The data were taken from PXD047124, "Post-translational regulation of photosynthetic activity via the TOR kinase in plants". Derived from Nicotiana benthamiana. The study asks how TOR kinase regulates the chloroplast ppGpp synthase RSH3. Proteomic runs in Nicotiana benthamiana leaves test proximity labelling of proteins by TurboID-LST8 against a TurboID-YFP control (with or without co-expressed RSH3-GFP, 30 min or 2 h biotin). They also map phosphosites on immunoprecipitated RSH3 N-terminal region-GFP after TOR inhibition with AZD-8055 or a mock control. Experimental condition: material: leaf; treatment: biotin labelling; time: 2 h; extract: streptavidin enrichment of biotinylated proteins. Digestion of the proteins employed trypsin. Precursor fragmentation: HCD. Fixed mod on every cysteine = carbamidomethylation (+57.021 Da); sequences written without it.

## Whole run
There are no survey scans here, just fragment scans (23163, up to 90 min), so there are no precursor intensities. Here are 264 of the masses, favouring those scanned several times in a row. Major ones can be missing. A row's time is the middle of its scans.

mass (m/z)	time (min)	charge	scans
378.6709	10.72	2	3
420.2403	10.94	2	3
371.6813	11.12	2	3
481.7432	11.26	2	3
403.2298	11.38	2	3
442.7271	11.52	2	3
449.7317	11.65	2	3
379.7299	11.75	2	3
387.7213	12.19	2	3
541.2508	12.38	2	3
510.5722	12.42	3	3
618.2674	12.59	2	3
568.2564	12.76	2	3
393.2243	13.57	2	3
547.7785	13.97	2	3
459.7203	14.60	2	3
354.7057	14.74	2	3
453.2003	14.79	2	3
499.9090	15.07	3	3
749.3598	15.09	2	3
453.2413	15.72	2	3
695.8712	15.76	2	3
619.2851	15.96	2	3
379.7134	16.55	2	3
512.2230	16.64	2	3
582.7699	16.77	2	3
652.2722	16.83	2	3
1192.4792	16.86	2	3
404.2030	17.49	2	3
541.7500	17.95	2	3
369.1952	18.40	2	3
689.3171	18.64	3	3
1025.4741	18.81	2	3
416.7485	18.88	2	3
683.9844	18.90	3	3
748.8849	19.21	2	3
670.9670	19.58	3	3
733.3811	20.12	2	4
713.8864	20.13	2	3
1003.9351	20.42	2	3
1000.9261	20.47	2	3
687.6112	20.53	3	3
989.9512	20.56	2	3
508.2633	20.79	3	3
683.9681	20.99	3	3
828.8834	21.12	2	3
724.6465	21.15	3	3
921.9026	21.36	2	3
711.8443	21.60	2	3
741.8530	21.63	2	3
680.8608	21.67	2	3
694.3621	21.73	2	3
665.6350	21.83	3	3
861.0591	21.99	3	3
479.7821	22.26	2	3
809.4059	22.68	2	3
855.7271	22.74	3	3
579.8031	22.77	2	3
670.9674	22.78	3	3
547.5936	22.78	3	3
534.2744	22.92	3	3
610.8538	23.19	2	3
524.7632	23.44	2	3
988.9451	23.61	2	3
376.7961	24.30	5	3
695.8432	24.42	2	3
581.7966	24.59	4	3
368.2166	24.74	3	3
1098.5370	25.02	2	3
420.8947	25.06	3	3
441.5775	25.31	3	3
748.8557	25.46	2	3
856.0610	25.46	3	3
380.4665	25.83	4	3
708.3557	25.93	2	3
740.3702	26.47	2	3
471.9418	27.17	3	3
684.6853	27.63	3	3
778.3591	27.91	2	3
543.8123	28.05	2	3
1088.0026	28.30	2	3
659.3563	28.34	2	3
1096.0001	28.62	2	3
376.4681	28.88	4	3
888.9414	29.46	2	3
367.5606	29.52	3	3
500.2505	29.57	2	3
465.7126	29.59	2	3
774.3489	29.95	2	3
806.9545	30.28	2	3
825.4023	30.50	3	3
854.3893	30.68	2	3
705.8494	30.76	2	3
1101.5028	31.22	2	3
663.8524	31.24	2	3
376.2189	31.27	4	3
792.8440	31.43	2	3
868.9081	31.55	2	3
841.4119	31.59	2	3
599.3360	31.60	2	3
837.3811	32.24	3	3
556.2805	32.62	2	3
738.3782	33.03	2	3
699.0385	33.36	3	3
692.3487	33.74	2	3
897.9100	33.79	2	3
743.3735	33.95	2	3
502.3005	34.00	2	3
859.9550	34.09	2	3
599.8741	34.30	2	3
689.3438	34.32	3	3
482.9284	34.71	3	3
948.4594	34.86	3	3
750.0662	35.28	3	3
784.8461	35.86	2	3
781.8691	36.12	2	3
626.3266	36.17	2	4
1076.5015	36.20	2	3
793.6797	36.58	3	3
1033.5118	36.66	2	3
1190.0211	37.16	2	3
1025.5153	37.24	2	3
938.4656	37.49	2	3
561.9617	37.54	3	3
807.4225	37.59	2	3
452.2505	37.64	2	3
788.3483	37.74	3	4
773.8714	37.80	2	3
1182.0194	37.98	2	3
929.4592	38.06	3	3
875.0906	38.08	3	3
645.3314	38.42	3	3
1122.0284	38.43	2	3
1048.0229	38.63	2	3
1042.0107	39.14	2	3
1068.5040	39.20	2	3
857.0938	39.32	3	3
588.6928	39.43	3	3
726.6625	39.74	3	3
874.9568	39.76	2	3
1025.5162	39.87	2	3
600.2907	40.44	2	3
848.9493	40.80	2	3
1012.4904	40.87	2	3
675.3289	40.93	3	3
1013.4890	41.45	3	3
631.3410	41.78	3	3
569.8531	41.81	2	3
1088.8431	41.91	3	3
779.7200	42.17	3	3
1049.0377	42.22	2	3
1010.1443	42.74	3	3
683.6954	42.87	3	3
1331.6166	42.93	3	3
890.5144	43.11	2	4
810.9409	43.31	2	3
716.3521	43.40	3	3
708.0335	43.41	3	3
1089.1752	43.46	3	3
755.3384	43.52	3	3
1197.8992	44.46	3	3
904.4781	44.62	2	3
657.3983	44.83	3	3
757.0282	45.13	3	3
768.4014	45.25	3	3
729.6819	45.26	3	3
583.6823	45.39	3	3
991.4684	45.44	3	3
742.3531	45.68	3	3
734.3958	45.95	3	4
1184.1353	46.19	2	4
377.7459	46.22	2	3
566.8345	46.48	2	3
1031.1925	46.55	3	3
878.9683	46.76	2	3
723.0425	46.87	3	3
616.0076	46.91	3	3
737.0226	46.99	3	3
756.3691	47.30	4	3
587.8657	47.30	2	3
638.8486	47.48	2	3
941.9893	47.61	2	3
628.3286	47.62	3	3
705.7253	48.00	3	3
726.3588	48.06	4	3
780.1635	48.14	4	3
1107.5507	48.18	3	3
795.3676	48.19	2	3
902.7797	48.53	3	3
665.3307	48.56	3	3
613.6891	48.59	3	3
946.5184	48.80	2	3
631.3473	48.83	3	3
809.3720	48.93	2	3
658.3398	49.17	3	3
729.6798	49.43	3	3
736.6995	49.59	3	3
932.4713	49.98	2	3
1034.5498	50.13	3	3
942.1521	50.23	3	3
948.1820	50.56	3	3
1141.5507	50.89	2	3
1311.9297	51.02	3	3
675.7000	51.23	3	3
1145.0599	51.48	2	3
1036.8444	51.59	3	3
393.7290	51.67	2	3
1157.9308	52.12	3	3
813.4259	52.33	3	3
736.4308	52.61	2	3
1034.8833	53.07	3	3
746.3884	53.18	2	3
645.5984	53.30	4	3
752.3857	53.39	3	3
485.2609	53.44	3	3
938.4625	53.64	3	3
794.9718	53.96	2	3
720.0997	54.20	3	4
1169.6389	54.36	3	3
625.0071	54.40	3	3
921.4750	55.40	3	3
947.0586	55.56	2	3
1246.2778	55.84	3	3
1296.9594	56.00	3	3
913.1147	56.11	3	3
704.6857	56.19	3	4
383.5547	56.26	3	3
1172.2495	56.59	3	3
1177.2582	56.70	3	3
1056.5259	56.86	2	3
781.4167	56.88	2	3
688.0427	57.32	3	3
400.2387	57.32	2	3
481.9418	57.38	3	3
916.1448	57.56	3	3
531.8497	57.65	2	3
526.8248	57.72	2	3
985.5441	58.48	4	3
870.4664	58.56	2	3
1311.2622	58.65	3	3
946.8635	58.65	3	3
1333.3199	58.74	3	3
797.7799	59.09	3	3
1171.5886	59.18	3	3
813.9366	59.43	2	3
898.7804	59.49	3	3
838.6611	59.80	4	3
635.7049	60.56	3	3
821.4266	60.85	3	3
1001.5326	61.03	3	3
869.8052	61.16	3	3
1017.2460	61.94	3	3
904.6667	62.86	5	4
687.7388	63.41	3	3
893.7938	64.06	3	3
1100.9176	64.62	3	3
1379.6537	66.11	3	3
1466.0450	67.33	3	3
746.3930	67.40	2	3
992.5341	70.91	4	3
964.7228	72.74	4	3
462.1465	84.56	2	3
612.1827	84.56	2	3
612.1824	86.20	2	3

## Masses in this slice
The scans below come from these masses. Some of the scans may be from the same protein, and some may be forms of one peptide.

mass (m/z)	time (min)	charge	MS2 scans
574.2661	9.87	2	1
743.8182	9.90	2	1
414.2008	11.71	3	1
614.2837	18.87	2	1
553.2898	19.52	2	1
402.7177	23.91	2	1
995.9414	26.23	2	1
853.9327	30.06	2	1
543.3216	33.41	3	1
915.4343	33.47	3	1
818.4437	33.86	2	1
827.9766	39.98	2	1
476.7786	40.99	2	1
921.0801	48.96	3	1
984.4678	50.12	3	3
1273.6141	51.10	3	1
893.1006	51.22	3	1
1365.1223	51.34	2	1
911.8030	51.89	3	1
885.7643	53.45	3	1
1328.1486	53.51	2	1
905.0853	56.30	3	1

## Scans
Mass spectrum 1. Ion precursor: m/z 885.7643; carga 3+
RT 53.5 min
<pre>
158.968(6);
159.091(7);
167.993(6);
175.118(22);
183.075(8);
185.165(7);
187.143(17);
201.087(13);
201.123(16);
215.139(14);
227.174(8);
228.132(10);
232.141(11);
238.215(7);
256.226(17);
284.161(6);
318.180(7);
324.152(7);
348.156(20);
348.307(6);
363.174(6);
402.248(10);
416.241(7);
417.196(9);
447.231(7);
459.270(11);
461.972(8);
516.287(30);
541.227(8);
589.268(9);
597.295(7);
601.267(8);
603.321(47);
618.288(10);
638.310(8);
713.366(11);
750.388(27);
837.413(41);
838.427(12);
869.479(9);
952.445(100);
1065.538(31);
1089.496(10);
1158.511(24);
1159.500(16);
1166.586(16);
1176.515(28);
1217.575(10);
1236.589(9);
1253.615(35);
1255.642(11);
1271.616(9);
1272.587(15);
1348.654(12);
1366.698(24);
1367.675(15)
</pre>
Ions assigned:
m/z 175.118: y1 +R
m/z 232.141: y2 +G
m/z 402.248: y4 +GI
m/z 459.270: y5 +G
m/z 516.287: y6 +G
m/z 603.321: y7 +S
m/z 750.388: y8 +F
m/z 837.413: y9 +S
m/z 952.445: y10 +D
m/z 1065.538: y11 +L
m/z 1166.586: y12 +T
m/z 1253.615: y13 +S
m/z 1366.698: y14 +L
m/z 201.087: b2 +EA
m/z 348.156: b3 +F
m/z 447.231: b4 +V
m/z 618.288: b6 +GN
m/z 1089.496: b10
m/z 1176.515: b11 +S
m/z 1236.589: y13-NH3
m/z 183.075: b2-H2O
m/z 601.267: b6-NH3
m/z 713.366: b7-H2O
m/z 1158.511: b11-H2O
m/z 1159.500: b11-NH3
m/z 1272.587: b12-NH3
m/z 187.143: int(TL-CO)
m/z 201.123: int(SI)
m/z 215.139: int(TL)
m/z 227.174: int(IL)
m/z 228.132: int(NL)
m/z 318.180: int(AFV)
m/z 417.196: int(STLD)
Sequence: EAFVGNLDENSILSTLDSFSGGGIGR (firm)

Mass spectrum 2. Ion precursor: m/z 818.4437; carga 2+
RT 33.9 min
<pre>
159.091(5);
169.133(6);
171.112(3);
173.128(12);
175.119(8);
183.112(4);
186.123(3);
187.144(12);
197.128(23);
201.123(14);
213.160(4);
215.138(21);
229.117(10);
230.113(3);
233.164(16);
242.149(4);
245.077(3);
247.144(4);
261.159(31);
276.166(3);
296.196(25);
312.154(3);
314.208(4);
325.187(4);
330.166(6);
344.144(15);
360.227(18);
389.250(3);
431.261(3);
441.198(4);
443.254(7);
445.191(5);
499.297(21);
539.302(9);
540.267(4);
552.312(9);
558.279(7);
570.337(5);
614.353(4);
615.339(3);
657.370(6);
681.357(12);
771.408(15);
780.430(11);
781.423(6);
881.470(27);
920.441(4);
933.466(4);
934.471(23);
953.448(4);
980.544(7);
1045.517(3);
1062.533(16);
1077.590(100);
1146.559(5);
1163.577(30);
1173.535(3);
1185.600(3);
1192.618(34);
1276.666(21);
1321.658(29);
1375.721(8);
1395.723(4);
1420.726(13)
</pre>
Ions assigned:
m/z 175.119: y1 +R
m/z 499.297: y4 +PLN
m/z 570.337: y5 +A
m/z 657.370: y6 +S
m/z 771.408: y7 +N
m/z 934.471: y8 +Y
m/z 1062.533: y9 +Q
m/z 1163.577: y10 +T
m/z 1276.666: y11 +L
m/z 1375.721: y12 +V
m/z 261.159: b2 +IF
m/z 360.227: b3 +V
m/z 1146.559: y10-NH3
m/z 233.164: a2
m/z 325.187: int(PLN)
Sequence: IFVLTQYNSAPLNR (firm)
Probable second peptide in the scan: LTVEDPVTVEYITR, charge 2, m/z 817.94; its peaks: b2 215.138, y2 276.166, b3 314.208, y3 389.250, y4 552.312, b5 558.279, y5 681.357, y7 881.470, y8 980.544, y9 1077.590, y10 1192.618, y11 1321.658, y12 1420.726

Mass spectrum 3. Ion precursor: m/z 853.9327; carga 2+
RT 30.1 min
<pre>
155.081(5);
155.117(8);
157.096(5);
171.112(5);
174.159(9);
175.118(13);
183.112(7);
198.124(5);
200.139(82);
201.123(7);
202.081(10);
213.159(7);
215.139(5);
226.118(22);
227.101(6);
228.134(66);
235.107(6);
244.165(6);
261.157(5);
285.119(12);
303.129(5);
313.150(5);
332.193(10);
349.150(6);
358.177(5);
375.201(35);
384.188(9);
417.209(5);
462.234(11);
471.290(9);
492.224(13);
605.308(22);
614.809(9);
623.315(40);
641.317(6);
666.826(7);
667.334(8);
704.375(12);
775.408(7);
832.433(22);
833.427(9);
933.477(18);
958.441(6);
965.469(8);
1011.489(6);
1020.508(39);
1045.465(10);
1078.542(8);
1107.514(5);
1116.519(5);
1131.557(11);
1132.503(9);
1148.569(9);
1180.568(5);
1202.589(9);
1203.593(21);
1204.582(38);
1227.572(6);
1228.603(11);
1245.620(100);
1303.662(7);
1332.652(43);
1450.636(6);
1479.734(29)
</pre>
Ions assigned:
m/z 332.193: y3 +GQK
m/z 492.224: y4 +C
m/z 605.308: y5 +L
m/z 704.375: y6 +V
m/z 775.408: y7 +A
m/z 832.433: y8 +G
m/z 933.477: y9 +T
m/z 1020.508: y10 +S
m/z 1148.569: y11 +Q
m/z 1245.620: y12 +P
m/z 623.315: y12^2
m/z 1332.652: y13 +S
m/z 666.826: y13^2
m/z 1479.734: y14 +F
m/z 228.134: b2 +NI
m/z 375.201: b3 +F
m/z 462.234: b4 +S
m/z 1131.557: y11-NH3
m/z 1228.603: y12-NH3
m/z 614.809: y12-NH3^2
m/z 358.177: b3-NH3
m/z 200.139: a2
m/z 171.112: int(AV)
m/z 198.124: int(PQ-CO)
m/z 213.159: int(VL)
m/z 226.118: int(PQ)
m/z 235.107: int(FS)
m/z 261.157: int(IF)
m/z 313.150: int(SPQ)
m/z 667.334: y13^2 iso1
Sequence: NIFSPQSTGAVLCGQK (firm)
Probable second peptide in the scan: GSLGGGFSSGGFSGGSFSR, charge 2, m/z 854.39; its peaks: y1 175.118, y10 958.441, y11 1045.465, y12 1132.503, y16 1450.636

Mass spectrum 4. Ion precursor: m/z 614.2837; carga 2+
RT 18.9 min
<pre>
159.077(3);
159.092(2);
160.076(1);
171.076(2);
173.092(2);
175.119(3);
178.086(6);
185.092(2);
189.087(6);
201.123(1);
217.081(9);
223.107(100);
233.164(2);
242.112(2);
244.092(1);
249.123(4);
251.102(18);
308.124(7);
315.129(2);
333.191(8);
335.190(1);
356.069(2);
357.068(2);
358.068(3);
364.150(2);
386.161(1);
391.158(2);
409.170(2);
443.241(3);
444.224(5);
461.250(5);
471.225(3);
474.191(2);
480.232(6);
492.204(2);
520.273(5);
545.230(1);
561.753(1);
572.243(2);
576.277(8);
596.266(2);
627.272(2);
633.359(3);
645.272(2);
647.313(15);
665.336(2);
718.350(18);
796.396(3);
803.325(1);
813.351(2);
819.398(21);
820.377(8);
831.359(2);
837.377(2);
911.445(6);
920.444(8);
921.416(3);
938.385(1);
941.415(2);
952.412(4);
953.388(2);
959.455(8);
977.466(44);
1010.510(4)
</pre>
Ions assigned: none
Sequence: not identified

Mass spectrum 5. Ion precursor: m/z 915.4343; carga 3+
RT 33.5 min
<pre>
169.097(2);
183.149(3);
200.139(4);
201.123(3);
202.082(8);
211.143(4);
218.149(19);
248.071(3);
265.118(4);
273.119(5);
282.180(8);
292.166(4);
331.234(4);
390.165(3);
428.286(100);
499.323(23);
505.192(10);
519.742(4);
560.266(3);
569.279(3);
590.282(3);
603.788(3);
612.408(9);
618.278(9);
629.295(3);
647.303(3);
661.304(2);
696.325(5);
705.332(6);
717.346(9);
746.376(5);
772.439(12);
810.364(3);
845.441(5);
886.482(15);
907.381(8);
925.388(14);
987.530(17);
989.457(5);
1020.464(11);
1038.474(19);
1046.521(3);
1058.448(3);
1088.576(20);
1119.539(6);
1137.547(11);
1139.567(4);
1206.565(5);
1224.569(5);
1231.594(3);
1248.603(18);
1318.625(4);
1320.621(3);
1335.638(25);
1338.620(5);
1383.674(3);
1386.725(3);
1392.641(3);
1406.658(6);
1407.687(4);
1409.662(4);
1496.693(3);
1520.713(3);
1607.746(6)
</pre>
Ions assigned:
m/z 218.149: y2 +AK
m/z 331.234: y3 +L
m/z 428.286: y4 +P
m/z 499.323: y5 +A
m/z 612.408: y6 +L
m/z 772.439: y7 +C
m/z 886.482: y8 +N
m/z 987.530: y9 +T
m/z 1088.576: y10 +T
m/z 1248.603: y11 +C
m/z 1335.638: y12 +S
m/z 1520.713: y14 +NA
m/z 1607.746: y15 +S
m/z 647.303: b5
m/z 810.364: b6 +Y
m/z 925.388: b7 +D
m/z 1038.474: b8 +I
m/z 519.742: b8^2
m/z 1137.547: b9 +V
m/z 569.279: b9^2
m/z 1224.569: b10 +S
m/z 1338.620: b11 +N
m/z 1409.662: b12 +A
m/z 705.332: b12^2
m/z 1496.693: b13 +S
m/z 200.139: y2-H2O
m/z 201.123: y2-NH3
m/z 1318.625: y12-NH3
m/z 629.295: b5-H2O
m/z 907.381: b7-H2O
m/z 1020.464: b8-H2O
m/z 1119.539: b9-H2O
m/z 560.266: b9-H2O^2
m/z 1206.565: b10-H2O
m/z 603.788: b10-H2O^2
m/z 1320.621: b11-H2O
m/z 661.304: b11-NH3^2
m/z 1392.641: b12-NH3
m/z 696.325: b12-H2O^2
m/z 265.118: a2
m/z 169.097: int(AP)
m/z 183.149: int(PL-CO)
m/z 202.082: int(SN)
m/z 211.143: int(PL)
m/z 248.071: int(SC)
m/z 273.119: int(SNA)
m/z 282.180: int(LAP)
m/z 292.166: int(YK)
m/z 390.165: int(PEY)
m/z 505.192: int(PEYD)
m/z 618.278: int(PEYDI)
m/z 717.346: int(PEYDIV)
Sequence: EYKPEYDIVSNASCTTNCLAPLAK (firm)

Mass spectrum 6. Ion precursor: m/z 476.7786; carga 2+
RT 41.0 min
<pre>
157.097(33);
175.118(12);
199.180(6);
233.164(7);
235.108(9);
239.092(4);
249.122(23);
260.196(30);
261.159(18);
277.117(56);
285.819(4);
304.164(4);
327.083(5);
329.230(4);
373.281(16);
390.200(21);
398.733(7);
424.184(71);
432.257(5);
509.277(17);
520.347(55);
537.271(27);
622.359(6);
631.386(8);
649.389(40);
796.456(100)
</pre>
Ions assigned:
m/z 260.196: y2 +IK
m/z 373.281: y3 +L
m/z 520.347: y4 +F
m/z 649.389: y5 +E
m/z 796.456: y6 +F
m/z 398.733: y6^2
m/z 157.097: b2 +GV
m/z 304.164: b3 +F
m/z 233.164: int(FL-CO)
m/z 249.122: int(FE-CO)
m/z 261.159: int(FL)
m/z 277.117: int(FE)
m/z 390.200: int(EFL)
m/z 424.184: int(FEF)
m/z 537.271: int(FEFL)
Sequence: GVFEFLIK (firm)

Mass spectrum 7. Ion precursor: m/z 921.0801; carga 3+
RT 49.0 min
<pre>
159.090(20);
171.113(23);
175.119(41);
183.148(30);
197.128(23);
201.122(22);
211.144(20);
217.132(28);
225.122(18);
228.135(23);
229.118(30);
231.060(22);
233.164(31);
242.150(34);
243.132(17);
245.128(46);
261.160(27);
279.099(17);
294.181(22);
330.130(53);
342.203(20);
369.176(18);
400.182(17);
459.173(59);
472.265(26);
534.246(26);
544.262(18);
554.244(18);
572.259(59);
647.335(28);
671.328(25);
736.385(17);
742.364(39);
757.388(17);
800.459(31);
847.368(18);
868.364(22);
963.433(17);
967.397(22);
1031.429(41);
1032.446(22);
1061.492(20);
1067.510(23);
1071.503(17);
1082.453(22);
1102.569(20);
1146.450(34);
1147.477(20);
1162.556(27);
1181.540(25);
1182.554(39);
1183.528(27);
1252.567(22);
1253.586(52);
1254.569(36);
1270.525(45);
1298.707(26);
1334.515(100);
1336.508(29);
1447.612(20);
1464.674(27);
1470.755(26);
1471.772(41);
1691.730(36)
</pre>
Ions assigned:
m/z 294.181: y2 +FK
m/z 868.364: y6
m/z 1031.429: y7 +Y
m/z 1146.450: y8 +D
m/z 1334.515: y10 +ST
m/z 1447.612: y11 +I
m/z 1691.730: y13 +PF
m/z 231.060: b2 +DD
m/z 330.130: b3 +V
m/z 459.173: b4 +E
m/z 572.259: b5 +L
m/z 671.328: b6 +V
m/z 742.364: b7 +A
m/z 1082.453: y8-CH4SO
m/z 1270.525: y10-CH4SO
m/z 554.244: b5-H2O
m/z 544.262: a5
m/z 342.203: int(VEL)
m/z 400.182: int(AVND)
Sequence: DDVELVAVNDPFISTDYM[Oxidation]TYM[Dioxidation]FK (good)

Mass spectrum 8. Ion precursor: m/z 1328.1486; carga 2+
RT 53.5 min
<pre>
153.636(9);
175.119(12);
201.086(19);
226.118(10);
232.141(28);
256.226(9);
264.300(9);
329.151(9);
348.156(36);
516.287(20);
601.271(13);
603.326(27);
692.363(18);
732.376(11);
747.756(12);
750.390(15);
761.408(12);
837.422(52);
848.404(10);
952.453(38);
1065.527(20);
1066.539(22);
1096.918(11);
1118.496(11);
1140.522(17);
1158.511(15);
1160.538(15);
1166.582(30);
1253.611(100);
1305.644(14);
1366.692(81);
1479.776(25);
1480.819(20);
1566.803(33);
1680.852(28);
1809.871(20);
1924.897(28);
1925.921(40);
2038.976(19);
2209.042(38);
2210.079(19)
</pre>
The same neutral mass as scan 1, at another charge and at about the same time. The peaks in common include scan 1's y7, y8, y9, y10, y11, y12, y13 and y14.
Ions assigned:
m/z 175.119: y1 +R
m/z 232.141: y2 +G
m/z 516.287: y6
m/z 603.326: y7 +S
m/z 750.390: y8 +F
m/z 837.422: y9 +S
m/z 952.453: y10 +D
m/z 1065.527: y11 +L
m/z 1166.582: y12 +T
m/z 1253.611: y13 +S
m/z 1366.692: y14 +L
m/z 1479.776: y15 +I
m/z 1566.803: y16 +S
m/z 1680.852: y17 +N
m/z 1809.871: y18 +E
m/z 1924.897: y19 +D
m/z 2209.042: y22 +GNL
m/z 201.086: b2 +EA
m/z 348.156: b3 +F
m/z 732.376: y8-H2O
m/z 601.271: b6-NH3
m/z 1158.511: b11-H2O
m/z 1066.539: y11 iso1
Sequence: EAFVGNLDENSILSTLDSFSGGGIGR (firm)

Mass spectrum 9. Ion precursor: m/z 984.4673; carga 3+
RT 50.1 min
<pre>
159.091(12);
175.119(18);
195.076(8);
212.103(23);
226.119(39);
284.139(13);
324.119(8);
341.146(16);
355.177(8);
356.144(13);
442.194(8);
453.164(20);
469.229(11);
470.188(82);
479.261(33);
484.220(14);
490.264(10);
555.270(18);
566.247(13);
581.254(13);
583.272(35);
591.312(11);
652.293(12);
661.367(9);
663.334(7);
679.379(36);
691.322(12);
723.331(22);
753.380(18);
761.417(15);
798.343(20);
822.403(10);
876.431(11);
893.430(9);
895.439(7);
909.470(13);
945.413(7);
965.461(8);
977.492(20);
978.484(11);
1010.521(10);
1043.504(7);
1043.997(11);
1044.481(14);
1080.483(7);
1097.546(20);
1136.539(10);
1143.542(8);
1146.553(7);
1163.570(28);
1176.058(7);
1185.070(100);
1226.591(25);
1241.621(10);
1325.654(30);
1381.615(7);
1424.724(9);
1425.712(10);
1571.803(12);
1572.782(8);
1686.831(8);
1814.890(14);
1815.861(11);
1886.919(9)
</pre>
Ions assigned:
m/z 753.380: y6
m/z 909.470: y8 +GV
m/z 1010.521: y9 +T
m/z 1097.546: y10 +S
m/z 1226.591: y11 +E
m/z 1325.654: y12 +V
m/z 663.334: y12^2
m/z 1424.724: y13 +V
m/z 1571.803: y14 +F
m/z 1686.831: y15 +D
m/z 1814.890: y17 +GA
m/z 1043.504: y20^2 +AEA
m/z 1136.539: y21^2 +W
m/z 1185.070: y22^2 +P
m/z 1241.621: y23^2 +I
m/z 212.103: b2 +NP
m/z 341.146: b3 +E
m/z 470.188: b4 +E
m/z 583.272: b5 +I
m/z 1176.058: y22-H2O^2
m/z 195.076: b2-NH3
m/z 324.119: b3-NH3
m/z 453.164: b4-NH3
m/z 566.247: b5-NH3
m/z 442.194: a4
m/z 284.139: int(PW)
m/z 355.177: int(PWA)
m/z 356.144: int(PEE)
m/z 469.229: int(PEEI)
m/z 484.220: int(PWAE)
m/z 159.091: immonium W
m/z 1043.997: y20^2 iso1
Sequence: NPEEIPWAEAGADFVVESTGVFTDKDK (firm)

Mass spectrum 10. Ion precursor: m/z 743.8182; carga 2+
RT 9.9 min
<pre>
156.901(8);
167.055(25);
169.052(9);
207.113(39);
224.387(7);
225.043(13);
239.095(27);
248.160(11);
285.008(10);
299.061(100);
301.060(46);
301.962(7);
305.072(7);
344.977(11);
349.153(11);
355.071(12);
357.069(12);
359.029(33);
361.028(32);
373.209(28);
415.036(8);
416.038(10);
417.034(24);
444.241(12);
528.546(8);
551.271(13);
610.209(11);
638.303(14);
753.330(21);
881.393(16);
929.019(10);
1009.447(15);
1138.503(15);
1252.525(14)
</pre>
Ions assigned:
m/z 248.160: y2 +TK
m/z 551.271: y5 +SSE
m/z 638.303: y6 +S
m/z 753.330: y7 +D
m/z 881.393: y8 +Q
m/z 1009.447: y9 +Q
m/z 1138.503: y10 +E
m/z 1252.525: y11 +N
m/z 349.153: b3 +AYN
m/z 207.113: a2
Sequence: AYNEQQDSSSETK (firm)

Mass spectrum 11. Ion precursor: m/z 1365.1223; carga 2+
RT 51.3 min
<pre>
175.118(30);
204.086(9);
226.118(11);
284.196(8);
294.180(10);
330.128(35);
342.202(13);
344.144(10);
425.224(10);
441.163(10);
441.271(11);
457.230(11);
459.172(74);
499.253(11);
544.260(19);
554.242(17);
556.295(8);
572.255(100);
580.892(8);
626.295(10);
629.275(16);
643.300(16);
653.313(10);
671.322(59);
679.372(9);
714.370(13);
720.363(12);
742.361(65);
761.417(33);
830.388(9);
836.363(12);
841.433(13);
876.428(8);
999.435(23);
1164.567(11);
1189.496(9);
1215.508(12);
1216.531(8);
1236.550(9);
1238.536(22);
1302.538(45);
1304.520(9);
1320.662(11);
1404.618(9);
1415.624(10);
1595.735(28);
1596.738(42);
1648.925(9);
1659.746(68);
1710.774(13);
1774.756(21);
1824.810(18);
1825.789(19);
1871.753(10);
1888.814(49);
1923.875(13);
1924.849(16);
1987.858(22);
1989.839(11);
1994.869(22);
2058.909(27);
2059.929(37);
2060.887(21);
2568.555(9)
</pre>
Compared with scan 7, this peptide measures about 31.99 Da lighter. Recurring here: scan 7's b3, b4, b5, b6, b7 and y2. Shifted by that mass: scan 7's y6 to 836.363, y7 to 999.435, y10 to 1302.538, y11 to 1415.624, y13 to 1659.746.
Ions assigned:
m/z 294.180: y2 +FK
m/z 425.224: y3 +M
m/z 836.363: y6 +M[Oxidation]TY
m/z 999.435: y7 +Y
m/z 1215.508: y9 +TD
m/z 1302.538: y10 +S
m/z 1415.624: y11 +I
m/z 1659.746: y13 +PF
m/z 830.388: y13^2
m/z 1774.756: y14 +D
m/z 1888.814: y15 +N
m/z 1987.858: y16 +V
m/z 2058.909: y17 +A
m/z 330.128: b3 +DDV
m/z 459.172: b4 +E
m/z 572.255: b5 +L
m/z 671.322: b6 +V
m/z 742.361: b7 +A
m/z 841.433: b8 +V
m/z 1238.536: y10-CH4SO
m/z 1595.735: y13-CH4SO
m/z 1710.774: y14-CH4SO
m/z 1824.810: y15-CH4SO
m/z 1871.753: y15-NH3
m/z 1923.875: y16-CH4SO
m/z 441.163: b4-H2O
m/z 554.242: b5-H2O
m/z 653.313: b6-H2O
m/z 544.260: a5
m/z 714.370: a7
m/z 284.196: int(LVA)
m/z 342.202: int(VEL)
m/z 344.144: int(DVE)
m/z 441.271: int(VELV)
m/z 457.230: int(DVEL)
m/z 1596.738: y13-CH4SO iso1
m/z 2059.929: y17 iso1
Sequence: DDVELVAVNDPFISTDYM[Oxidation]TYMFK (good) or DDVELVAVNDPFISTDYMTYM[Oxidation]FK (speculative)
Same sequence; the site is what is uncertain.

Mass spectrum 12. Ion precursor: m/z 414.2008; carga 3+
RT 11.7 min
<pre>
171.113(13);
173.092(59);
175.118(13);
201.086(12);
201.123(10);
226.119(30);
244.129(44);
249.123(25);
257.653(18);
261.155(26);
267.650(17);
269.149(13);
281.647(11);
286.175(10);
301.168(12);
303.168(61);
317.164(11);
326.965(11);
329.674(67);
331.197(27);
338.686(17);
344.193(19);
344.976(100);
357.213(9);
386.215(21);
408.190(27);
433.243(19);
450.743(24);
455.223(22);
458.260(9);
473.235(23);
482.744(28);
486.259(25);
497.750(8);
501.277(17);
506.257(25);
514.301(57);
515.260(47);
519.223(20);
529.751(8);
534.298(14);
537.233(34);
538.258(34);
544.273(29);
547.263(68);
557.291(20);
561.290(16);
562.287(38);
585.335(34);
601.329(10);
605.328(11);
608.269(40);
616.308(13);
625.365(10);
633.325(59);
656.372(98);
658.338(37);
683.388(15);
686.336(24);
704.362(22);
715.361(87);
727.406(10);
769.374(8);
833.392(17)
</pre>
Ions assigned: none
Sequence: no reliable match
Several fragments fit a peptide of similar m/z: TAAAPIER, charge 2, m/z 414.73; its peaks: b2 173.092, y1 175.118, b3 244.129, y4 514.301, y5 585.335, y6 656.372, y7 727.406

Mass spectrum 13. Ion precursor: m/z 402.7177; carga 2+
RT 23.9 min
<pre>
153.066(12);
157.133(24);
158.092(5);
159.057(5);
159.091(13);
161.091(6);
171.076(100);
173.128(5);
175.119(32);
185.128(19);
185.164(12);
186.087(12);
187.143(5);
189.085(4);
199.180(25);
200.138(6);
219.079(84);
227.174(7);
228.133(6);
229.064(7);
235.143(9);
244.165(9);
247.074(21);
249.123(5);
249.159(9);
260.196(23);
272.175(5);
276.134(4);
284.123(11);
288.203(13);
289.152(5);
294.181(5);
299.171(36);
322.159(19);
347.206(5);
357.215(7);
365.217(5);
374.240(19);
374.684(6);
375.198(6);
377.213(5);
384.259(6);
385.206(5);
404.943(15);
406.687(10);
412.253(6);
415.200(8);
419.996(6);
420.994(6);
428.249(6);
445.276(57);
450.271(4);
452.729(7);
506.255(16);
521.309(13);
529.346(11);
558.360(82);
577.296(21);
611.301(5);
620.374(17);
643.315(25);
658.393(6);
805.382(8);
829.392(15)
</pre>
Ions assigned:
m/z 260.196: y2 +LK
m/z 374.240: y3 +N
m/z 445.276: y4 +A
m/z 558.360: y5 +L
m/z 247.074: b2 +DM
m/z 357.215: y3-NH3
m/z 428.249: y4-NH3
m/z 229.064: b2-H2O
m/z 219.079: a2
m/z 299.171: int(LAN)
m/z 412.253: int(LANL)
Sequence: DMLANLK (firm)

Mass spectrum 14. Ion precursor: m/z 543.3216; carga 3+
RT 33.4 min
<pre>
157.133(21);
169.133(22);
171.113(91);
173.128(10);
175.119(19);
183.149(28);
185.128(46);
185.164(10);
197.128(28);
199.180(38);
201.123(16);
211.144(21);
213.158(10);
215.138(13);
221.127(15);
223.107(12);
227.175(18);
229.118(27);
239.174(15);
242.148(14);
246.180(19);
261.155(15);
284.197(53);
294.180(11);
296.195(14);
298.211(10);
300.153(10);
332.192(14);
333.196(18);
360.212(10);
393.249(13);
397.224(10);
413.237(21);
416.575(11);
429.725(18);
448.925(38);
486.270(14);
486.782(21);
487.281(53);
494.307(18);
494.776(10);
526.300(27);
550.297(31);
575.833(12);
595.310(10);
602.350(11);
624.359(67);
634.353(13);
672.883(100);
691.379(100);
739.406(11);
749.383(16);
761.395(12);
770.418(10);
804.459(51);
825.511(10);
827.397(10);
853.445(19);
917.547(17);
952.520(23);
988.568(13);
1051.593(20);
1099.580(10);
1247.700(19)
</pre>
Ions assigned:
m/z 246.180: y2 +VK
m/z 602.350: y5 +DLQ
m/z 739.406: y6 +H
m/z 853.445: y7 +N
m/z 952.520: y8 +V
m/z 1051.593: y9 +V
m/z 526.300: y9^2
m/z 575.833: y10^2 +V
m/z 1247.700: y11 +P
m/z 624.359: y11^2
m/z 672.883: y12^2 +P
m/z 448.925: y12^3
m/z 171.113: b2 +GL
m/z 284.197: b3 +L
m/z 294.180: int(PPV)
m/z 296.195: int(PVV)
m/z 298.211: int(VVV)
m/z 393.249: int(PPVV)
Sequence: GLLPPVVVNHDLQVK (firm)

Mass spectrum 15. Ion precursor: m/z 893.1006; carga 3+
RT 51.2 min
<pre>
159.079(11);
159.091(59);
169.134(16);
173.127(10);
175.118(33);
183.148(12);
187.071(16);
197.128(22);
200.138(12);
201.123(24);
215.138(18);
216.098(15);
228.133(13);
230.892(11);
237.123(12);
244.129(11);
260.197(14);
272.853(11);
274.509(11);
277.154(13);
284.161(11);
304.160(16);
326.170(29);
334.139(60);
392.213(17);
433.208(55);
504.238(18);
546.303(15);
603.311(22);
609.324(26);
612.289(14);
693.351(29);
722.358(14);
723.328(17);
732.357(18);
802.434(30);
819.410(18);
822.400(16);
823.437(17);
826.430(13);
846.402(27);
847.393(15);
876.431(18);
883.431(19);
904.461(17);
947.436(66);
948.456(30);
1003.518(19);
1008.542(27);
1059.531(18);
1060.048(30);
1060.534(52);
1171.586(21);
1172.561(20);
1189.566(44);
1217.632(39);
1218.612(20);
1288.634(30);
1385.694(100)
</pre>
Ions assigned:
m/z 175.118: y1 +R
m/z 304.160: y2 +E
m/z 504.238: y4 +AE
m/z 603.311: y5 +V
m/z 732.357: y6 +E
m/z 846.402: y7 +N
m/z 947.436: y8 +T
m/z 1060.534: y9 +I
m/z 1189.566: y10 +E
m/z 1288.634: y11 +V
m/z 1385.694: y12 +P
m/z 693.351: y12^2
m/z 1172.561: y20^2
m/z 187.071: b2 +DA
m/z 334.139: b3 +F
m/z 433.208: b4 +V
m/z 546.303: b5 +L
m/z 159.079: a2
m/z 169.134: int(PV-CO)
m/z 197.128: int(PV)
m/z 215.138: int(IT)
m/z 216.098: int(TN)
m/z 277.154: int(LY)
m/z 326.170: int(PVE)
Sequence: DAFVLYDTYGFPVEITNEVAEER (good)

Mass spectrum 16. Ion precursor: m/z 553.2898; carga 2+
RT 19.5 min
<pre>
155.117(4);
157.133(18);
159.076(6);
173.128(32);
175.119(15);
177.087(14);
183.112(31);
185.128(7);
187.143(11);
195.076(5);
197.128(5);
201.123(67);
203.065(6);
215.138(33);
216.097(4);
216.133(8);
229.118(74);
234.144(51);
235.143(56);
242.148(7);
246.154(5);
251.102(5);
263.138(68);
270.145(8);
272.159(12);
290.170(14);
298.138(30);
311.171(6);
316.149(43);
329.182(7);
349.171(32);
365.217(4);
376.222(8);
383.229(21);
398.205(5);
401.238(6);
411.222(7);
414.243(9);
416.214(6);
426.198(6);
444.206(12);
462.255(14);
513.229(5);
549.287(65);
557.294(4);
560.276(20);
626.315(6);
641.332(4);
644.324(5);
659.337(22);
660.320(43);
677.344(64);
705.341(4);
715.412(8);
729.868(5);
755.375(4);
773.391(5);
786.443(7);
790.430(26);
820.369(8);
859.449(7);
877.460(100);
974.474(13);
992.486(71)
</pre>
Ions assigned:
m/z 234.144: y2 +SK
m/z 349.171: y3 +D
m/z 462.255: y4 +I
m/z 549.287: y5 +S
m/z 677.344: y6 +Q
m/z 790.430: y7 +L
m/z 877.460: y8 +S
m/z 992.486: y9 +D
m/z 229.118: b2 +LD
m/z 316.149: b3 +S
m/z 557.294: b5 +LQ
m/z 644.324: b6 +S
m/z 216.133: y2-H2O
m/z 659.337: y6-H2O
m/z 660.320: y6-NH3
m/z 859.449: y8-H2O
m/z 974.474: y9-H2O
m/z 298.138: b3-H2O
m/z 411.222: b4-H2O
m/z 626.315: b6-H2O
m/z 201.123: a2
m/z 203.065: int(DS)
m/z 216.097: int(QS)
m/z 242.148: int(LQ)
m/z 311.171: int(SLQ-H2O)
m/z 329.182: int(SLQ)
m/z 416.214: int(SLQS)
m/z 444.206: int(DSLQ)
Sequence: LDSLQSIDSK (firm)

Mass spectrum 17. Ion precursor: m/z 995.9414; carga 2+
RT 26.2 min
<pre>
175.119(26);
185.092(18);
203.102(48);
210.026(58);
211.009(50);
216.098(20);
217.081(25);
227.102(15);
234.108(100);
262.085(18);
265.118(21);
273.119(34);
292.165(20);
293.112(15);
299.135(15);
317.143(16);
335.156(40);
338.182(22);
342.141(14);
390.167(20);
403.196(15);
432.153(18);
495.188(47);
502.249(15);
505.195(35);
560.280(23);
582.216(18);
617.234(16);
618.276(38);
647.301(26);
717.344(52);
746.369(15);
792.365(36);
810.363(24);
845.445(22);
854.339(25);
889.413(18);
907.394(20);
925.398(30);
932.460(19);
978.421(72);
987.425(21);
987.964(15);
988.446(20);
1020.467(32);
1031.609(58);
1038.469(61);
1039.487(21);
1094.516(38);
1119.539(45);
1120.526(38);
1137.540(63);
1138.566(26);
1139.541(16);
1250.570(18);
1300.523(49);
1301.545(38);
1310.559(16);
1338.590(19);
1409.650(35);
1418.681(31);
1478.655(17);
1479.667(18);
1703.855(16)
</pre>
Relative to scan 5, this peptide measures about 753.41 Da lighter. The peaks in common include scan 5's b5, b6, b7, b8, b9 and b12. Moved by the same mass: scan 5's y10 to 335.156 (y3 here), y11 to 495.188 (y4 here), y12 to 582.216 (y5 here).
Ions assigned:
m/z 234.108: y2 +TN
m/z 335.156: y3 +T
m/z 495.188: y4 +C
m/z 582.216: y5 +S
m/z 293.112: b2 +EY
m/z 647.301: b5 +KPE
m/z 810.363: b6 +Y
m/z 925.398: b7 +D
m/z 1038.469: b8 +I
m/z 1137.540: b9 +V
m/z 1409.650: b12 +SNA
m/z 216.098: y2-H2O
m/z 217.081: y2-NH3
m/z 317.143: y3-H2O
m/z 403.196: b3-H2O
m/z 1020.467: b8-H2O
m/z 1119.539: b9-H2O
m/z 1120.526: b9-NH3
m/z 1479.667: b13-NH3
m/z 265.118: a2
m/z 987.425: p-NH3^2
m/z 185.092: int(TT-H2O)
m/z 203.102: int(TT)
m/z 227.102: int(PE)
m/z 262.085: int(CT)
m/z 273.119: int(SNA)
m/z 292.165: int(YK)
m/z 390.167: int(PEY)
m/z 618.276: int(PEYDI)
m/z 717.344: int(PEYDIV)
Sequence: EYKPEYDIVSNASCTTN (firm)

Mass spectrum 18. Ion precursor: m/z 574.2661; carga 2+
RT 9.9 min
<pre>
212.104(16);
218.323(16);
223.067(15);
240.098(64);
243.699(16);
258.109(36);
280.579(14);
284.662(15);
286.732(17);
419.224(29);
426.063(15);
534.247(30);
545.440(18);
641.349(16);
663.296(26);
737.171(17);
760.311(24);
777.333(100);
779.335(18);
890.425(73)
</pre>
Ions assigned:
m/z 419.224: y4
m/z 534.247: y5 +D
m/z 663.296: y6 +E
m/z 777.333: y7 +N
m/z 890.425: y8 +L
m/z 258.109: b2 +EQ
m/z 760.311: y7-NH3
m/z 240.098: b2-H2O
Sequence: EQLNEDFPVG (firm)

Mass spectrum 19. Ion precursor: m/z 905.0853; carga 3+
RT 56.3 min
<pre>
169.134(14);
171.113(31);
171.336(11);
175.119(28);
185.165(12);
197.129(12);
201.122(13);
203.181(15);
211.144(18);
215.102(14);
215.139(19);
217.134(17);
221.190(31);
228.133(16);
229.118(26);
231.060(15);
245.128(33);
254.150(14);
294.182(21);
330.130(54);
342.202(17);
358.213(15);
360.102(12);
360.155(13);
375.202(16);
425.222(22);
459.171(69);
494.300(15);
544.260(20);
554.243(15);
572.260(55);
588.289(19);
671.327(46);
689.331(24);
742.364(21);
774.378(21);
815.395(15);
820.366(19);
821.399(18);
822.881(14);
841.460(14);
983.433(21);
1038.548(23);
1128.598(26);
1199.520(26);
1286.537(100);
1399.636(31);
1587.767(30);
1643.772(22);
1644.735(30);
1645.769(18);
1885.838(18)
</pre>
Against scan 11, this peptide measures about 16.00 Da lighter. Shared peaks include scan 11's b3, b4, b5, b6, b7, y2 and y3. Shifted by that mass: scan 11's y6 to 820.366, y7 to 983.433, y9 to 1199.520, y10 to 1286.537, y11 to 1399.636.
Ions assigned:
m/z 294.182: y2 +FK
m/z 425.222: y3 +M
m/z 588.289: y4 +Y
m/z 689.331: y5 +T
m/z 820.366: y6 +M
m/z 983.433: y7 +Y
m/z 1199.520: y9 +TD
m/z 1286.537: y10 +S
m/z 1399.636: y11 +I
m/z 1643.772: y13 +PF
m/z 231.060: b2 +DD
m/z 330.130: b3 +V
m/z 459.171: b4 +E
m/z 572.260: b5 +L
m/z 671.327: b6 +V
m/z 742.364: b7 +A
m/z 554.243: b5-H2O
m/z 544.260: a5
m/z 171.113: int(VA)
m/z 201.122: int(IS)
m/z 215.102: int(DV)
m/z 217.134: int(PF-CO)
m/z 229.118: int(VE)
m/z 245.128: int(PF)
m/z 342.202: int(VEL)
m/z 358.213: int(PFI)
m/z 360.155: int(DPF)
Sequence: DDVELVAVNDPFISTDYMTYMFK (firm)

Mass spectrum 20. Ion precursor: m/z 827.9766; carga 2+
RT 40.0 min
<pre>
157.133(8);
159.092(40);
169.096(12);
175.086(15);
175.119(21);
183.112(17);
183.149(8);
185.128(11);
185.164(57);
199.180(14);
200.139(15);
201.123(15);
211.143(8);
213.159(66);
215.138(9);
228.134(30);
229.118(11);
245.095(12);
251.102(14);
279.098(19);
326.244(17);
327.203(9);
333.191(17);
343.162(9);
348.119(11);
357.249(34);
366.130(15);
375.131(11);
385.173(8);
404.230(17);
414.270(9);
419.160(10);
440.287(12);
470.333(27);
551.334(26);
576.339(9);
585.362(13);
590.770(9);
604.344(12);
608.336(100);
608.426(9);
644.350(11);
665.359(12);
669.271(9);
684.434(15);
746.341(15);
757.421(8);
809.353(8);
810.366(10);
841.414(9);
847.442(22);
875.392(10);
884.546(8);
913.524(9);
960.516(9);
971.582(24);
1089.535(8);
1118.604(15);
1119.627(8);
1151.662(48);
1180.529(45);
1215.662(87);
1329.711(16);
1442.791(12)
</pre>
Ions assigned:
m/z 357.249: y3 +PLK
m/z 470.333: y4 +L
m/z 585.362: y5 +D
m/z 684.434: y6 +V
m/z 884.546: y8 +SL
m/z 971.582: y9 +S
m/z 1118.604: y10 +M[Oxidation]
m/z 1215.662: y11 +P
m/z 608.336: y11^2
m/z 1329.711: y12 +N
m/z 665.359: y12^2
m/z 1442.791: y13 +L
m/z 213.159: b2 +LV
m/z 326.244: b3 +L
m/z 440.287: b4 +N
m/z 1151.662: y11-CH4SO
m/z 576.339: y11-CH4SO^2
m/z 841.414: b8-NH3
m/z 185.164: a2
m/z 183.112: int(SL-H2O)
m/z 183.149: int(LP-CO)
m/z 200.139: int(LN-CO)
m/z 201.123: int(SL)
m/z 211.143: int(LP)
m/z 228.134: int(LN)
m/z 229.118: int(DL)
m/z 245.095: int(PM[Oxidation])
m/z 327.203: int(VLN)
m/z 419.160: int(PM[Oxidation]SS)
Sequence: LVLNPM[Oxidation]SSLVDLPLK (firm)

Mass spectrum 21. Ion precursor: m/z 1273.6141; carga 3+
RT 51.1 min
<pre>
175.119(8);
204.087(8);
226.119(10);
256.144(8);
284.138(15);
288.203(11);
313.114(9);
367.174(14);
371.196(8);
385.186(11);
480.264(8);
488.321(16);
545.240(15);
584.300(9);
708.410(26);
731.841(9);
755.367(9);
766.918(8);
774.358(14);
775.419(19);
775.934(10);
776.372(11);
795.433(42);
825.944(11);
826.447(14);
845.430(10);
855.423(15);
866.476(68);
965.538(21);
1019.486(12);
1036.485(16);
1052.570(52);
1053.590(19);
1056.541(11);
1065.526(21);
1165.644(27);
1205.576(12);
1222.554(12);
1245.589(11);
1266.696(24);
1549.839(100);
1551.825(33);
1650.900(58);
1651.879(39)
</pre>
Ions assigned:
m/z 175.119: y1 +R
m/z 288.203: y2 +L
m/z 488.321: y4 +SL
m/z 708.410: y6 +GY
m/z 795.433: y7 +S
m/z 866.476: y8 +A
m/z 965.538: y9 +V
m/z 1052.570: y10 +S
m/z 1165.644: y11 +L
m/z 1266.696: y12 +T
m/z 1549.839: y14 +PW
m/z 775.419: y14^2
m/z 1650.900: y15 +T
m/z 825.944: y15^2
m/z 774.358: b9
m/z 1036.485: b11 +VY
m/z 1222.554: b13 +GE
m/z 766.918: y14-NH3^2
m/z 371.196: b4-H2O
m/z 584.300: b7-H2O
m/z 855.423: b10-H2O
m/z 256.144: int(PW-CO)
m/z 284.138: int(PW)
m/z 367.174: int(TPW-H2O)
m/z 385.186: int(TPW)
m/z 826.447: y15^2 iso1
Sequence: STVTGGVGDVYGEDSATEDQSITPWTLSVASGYSLLR (good)

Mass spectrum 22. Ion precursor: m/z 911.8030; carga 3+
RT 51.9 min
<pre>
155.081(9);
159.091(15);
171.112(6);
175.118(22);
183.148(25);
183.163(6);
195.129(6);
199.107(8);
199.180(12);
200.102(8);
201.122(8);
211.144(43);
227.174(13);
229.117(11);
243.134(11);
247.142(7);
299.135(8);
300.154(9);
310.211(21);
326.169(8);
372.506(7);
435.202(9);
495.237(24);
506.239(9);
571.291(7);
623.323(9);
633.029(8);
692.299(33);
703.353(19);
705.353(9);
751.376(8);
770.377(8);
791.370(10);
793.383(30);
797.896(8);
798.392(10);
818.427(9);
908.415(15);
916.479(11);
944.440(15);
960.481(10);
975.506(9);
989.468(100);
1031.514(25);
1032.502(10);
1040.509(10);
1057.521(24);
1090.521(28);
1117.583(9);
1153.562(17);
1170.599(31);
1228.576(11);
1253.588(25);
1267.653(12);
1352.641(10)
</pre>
Ions assigned:
m/z 435.202: y3 +CQK
m/z 506.239: y4 +A
m/z 692.299: y6 +GE
m/z 791.370: y7 +V
m/z 989.468: y9 +PT
m/z 495.237: y9^2
m/z 1090.521: y10 +T
m/z 1253.588: y11 +Y
m/z 1352.641: y12 +V
m/z 227.174: b2 +LL
m/z 944.440: b8
m/z 1057.521: b9 +L
m/z 1170.599: b10 +L
m/z 1267.653: b11 +P
m/z 1040.509: b9-NH3
m/z 1153.562: b10-NH3
m/z 199.180: a2
m/z 171.112: int(TP-CO)
m/z 183.148: int(LP-CO)
m/z 199.107: int(TP)
m/z 201.122: int(TV)
m/z 211.144: int(LP)
m/z 229.117: int(VE)
m/z 243.134: int(EL)
m/z 300.154: int(TPT)
m/z 310.211: int(PIV)
Sequence: LLMDNVEELLPIVYTPTVGEACQK with an M+1 precursor (firm)

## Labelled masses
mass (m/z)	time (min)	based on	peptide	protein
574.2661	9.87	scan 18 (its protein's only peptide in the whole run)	EQLNEDFPVG	a variant or close relative of RNA cytidine acetyltransferase (A0A1U7YH55) (rests on one peptide)
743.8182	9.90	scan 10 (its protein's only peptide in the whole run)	AYNEQQDSSSETK	Vesicle-associated protein 1-2-like (A0A1U7XZW0) (rests on one peptide)
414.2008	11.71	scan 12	no label	-
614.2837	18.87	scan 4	no label	-
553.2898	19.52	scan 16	LDSLQSIDSK	Syntaxin-51-like isoform X1 (A0A1U7VJM8)
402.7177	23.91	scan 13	DMLANLK	Syntaxin-51-like isoform X1 (A0A1U7VJM8)
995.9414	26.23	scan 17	EYKPEYDIVSNASCTTN	GAPC
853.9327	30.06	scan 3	NIFSPQSTGAVLCGQK	Fruit protein pKIWI502 (A0A1U7WSR1)
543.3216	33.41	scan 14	GLLPPVVVNHDLQVK	Malic enzyme (A0A1U7WDN8)
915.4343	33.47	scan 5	EYKPEYDIVSNASCTTNCLAPLAK	GAPC
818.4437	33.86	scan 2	IFVLTQYNSAPLNR	Glucose-1-phosphate adenylyltransferase (A0A1U7VDM6)
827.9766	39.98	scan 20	LVLNPM[Oxidation]SSLVDLPLK	UDP-glucose:glycoprotein glucosyltransferase isoform X1 (A0A1U7WZG3)
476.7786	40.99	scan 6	GVFEFLIK	Fruit protein pKIWI502 (A0A1U7WSR1)
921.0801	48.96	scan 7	DDVELVAVNDPFISTDYM[Oxidation]TYM[Dioxidation]FK	GAPC
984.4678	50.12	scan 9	NPEEIPWAEAGADFVVESTGVFTDKDK	GAPC
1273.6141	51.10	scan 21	STVTGGVGDVYGEDSATEDQSITPWTLSVASGYSLLR	Malic enzyme (A0A1U7WDN8)
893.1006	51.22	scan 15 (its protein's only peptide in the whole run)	DAFVLYDTYGFPVEITNEVAEER	Probable alanine--tRNA ligase, chloroplastic (A0A1U7W1I3) (rests on one peptide)
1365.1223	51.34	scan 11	DDVELVAVNDPFISTDYM[Oxidation]TYMFK (site uncertain)	GAPC
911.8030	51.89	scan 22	LLMDNVEELLPIVYTPTVGEACQK with an M+1 precursor	Malic enzyme (A0A1U7WDN8)
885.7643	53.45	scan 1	EAFVGNLDENSILSTLDSFSGGGIGR	CpSecY (A0A1U7WJY7)
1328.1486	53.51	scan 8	EAFVGNLDENSILSTLDSFSGGGIGR	CpSecY (A0A1U7WJY7)
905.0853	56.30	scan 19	DDVELVAVNDPFISTDYMTYMFK	GAPC

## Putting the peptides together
- Scans 3 and 6: 2 peptides of Fruit protein pKIWI502 (LOC104229399, A0A1U7WSR1, Nicotiana sylvestris). These scans cover residues 135-142 and 268-283 of its 307 residues.
- Scans 5, 7, 9, 11, 17 and 19: 4 peptides of Glyceraldehyde-3-phosphate dehydrogenase, cytosolic (GAPC, P09094, Nicotiana tabacum). These scans cover residues 15-37, 72-98 and 130-153 of its 326 residues.
- Scans 13 and 16: 2 peptides of Syntaxin-51-like isoform X1 (LOC104216719, A0A1U7VJM8, Nicotiana sylvestris). These scans cover residues 74-83 and 100-106 of its 250 residues.
- Scans 14, 21 and 22: 3 peptides of Malic enzyme (LOC104223107, A0A1U7WDN8, Nicotiana sylvestris). These scans cover residues 72-108, 130-144 and 177-200 of its 642 residues.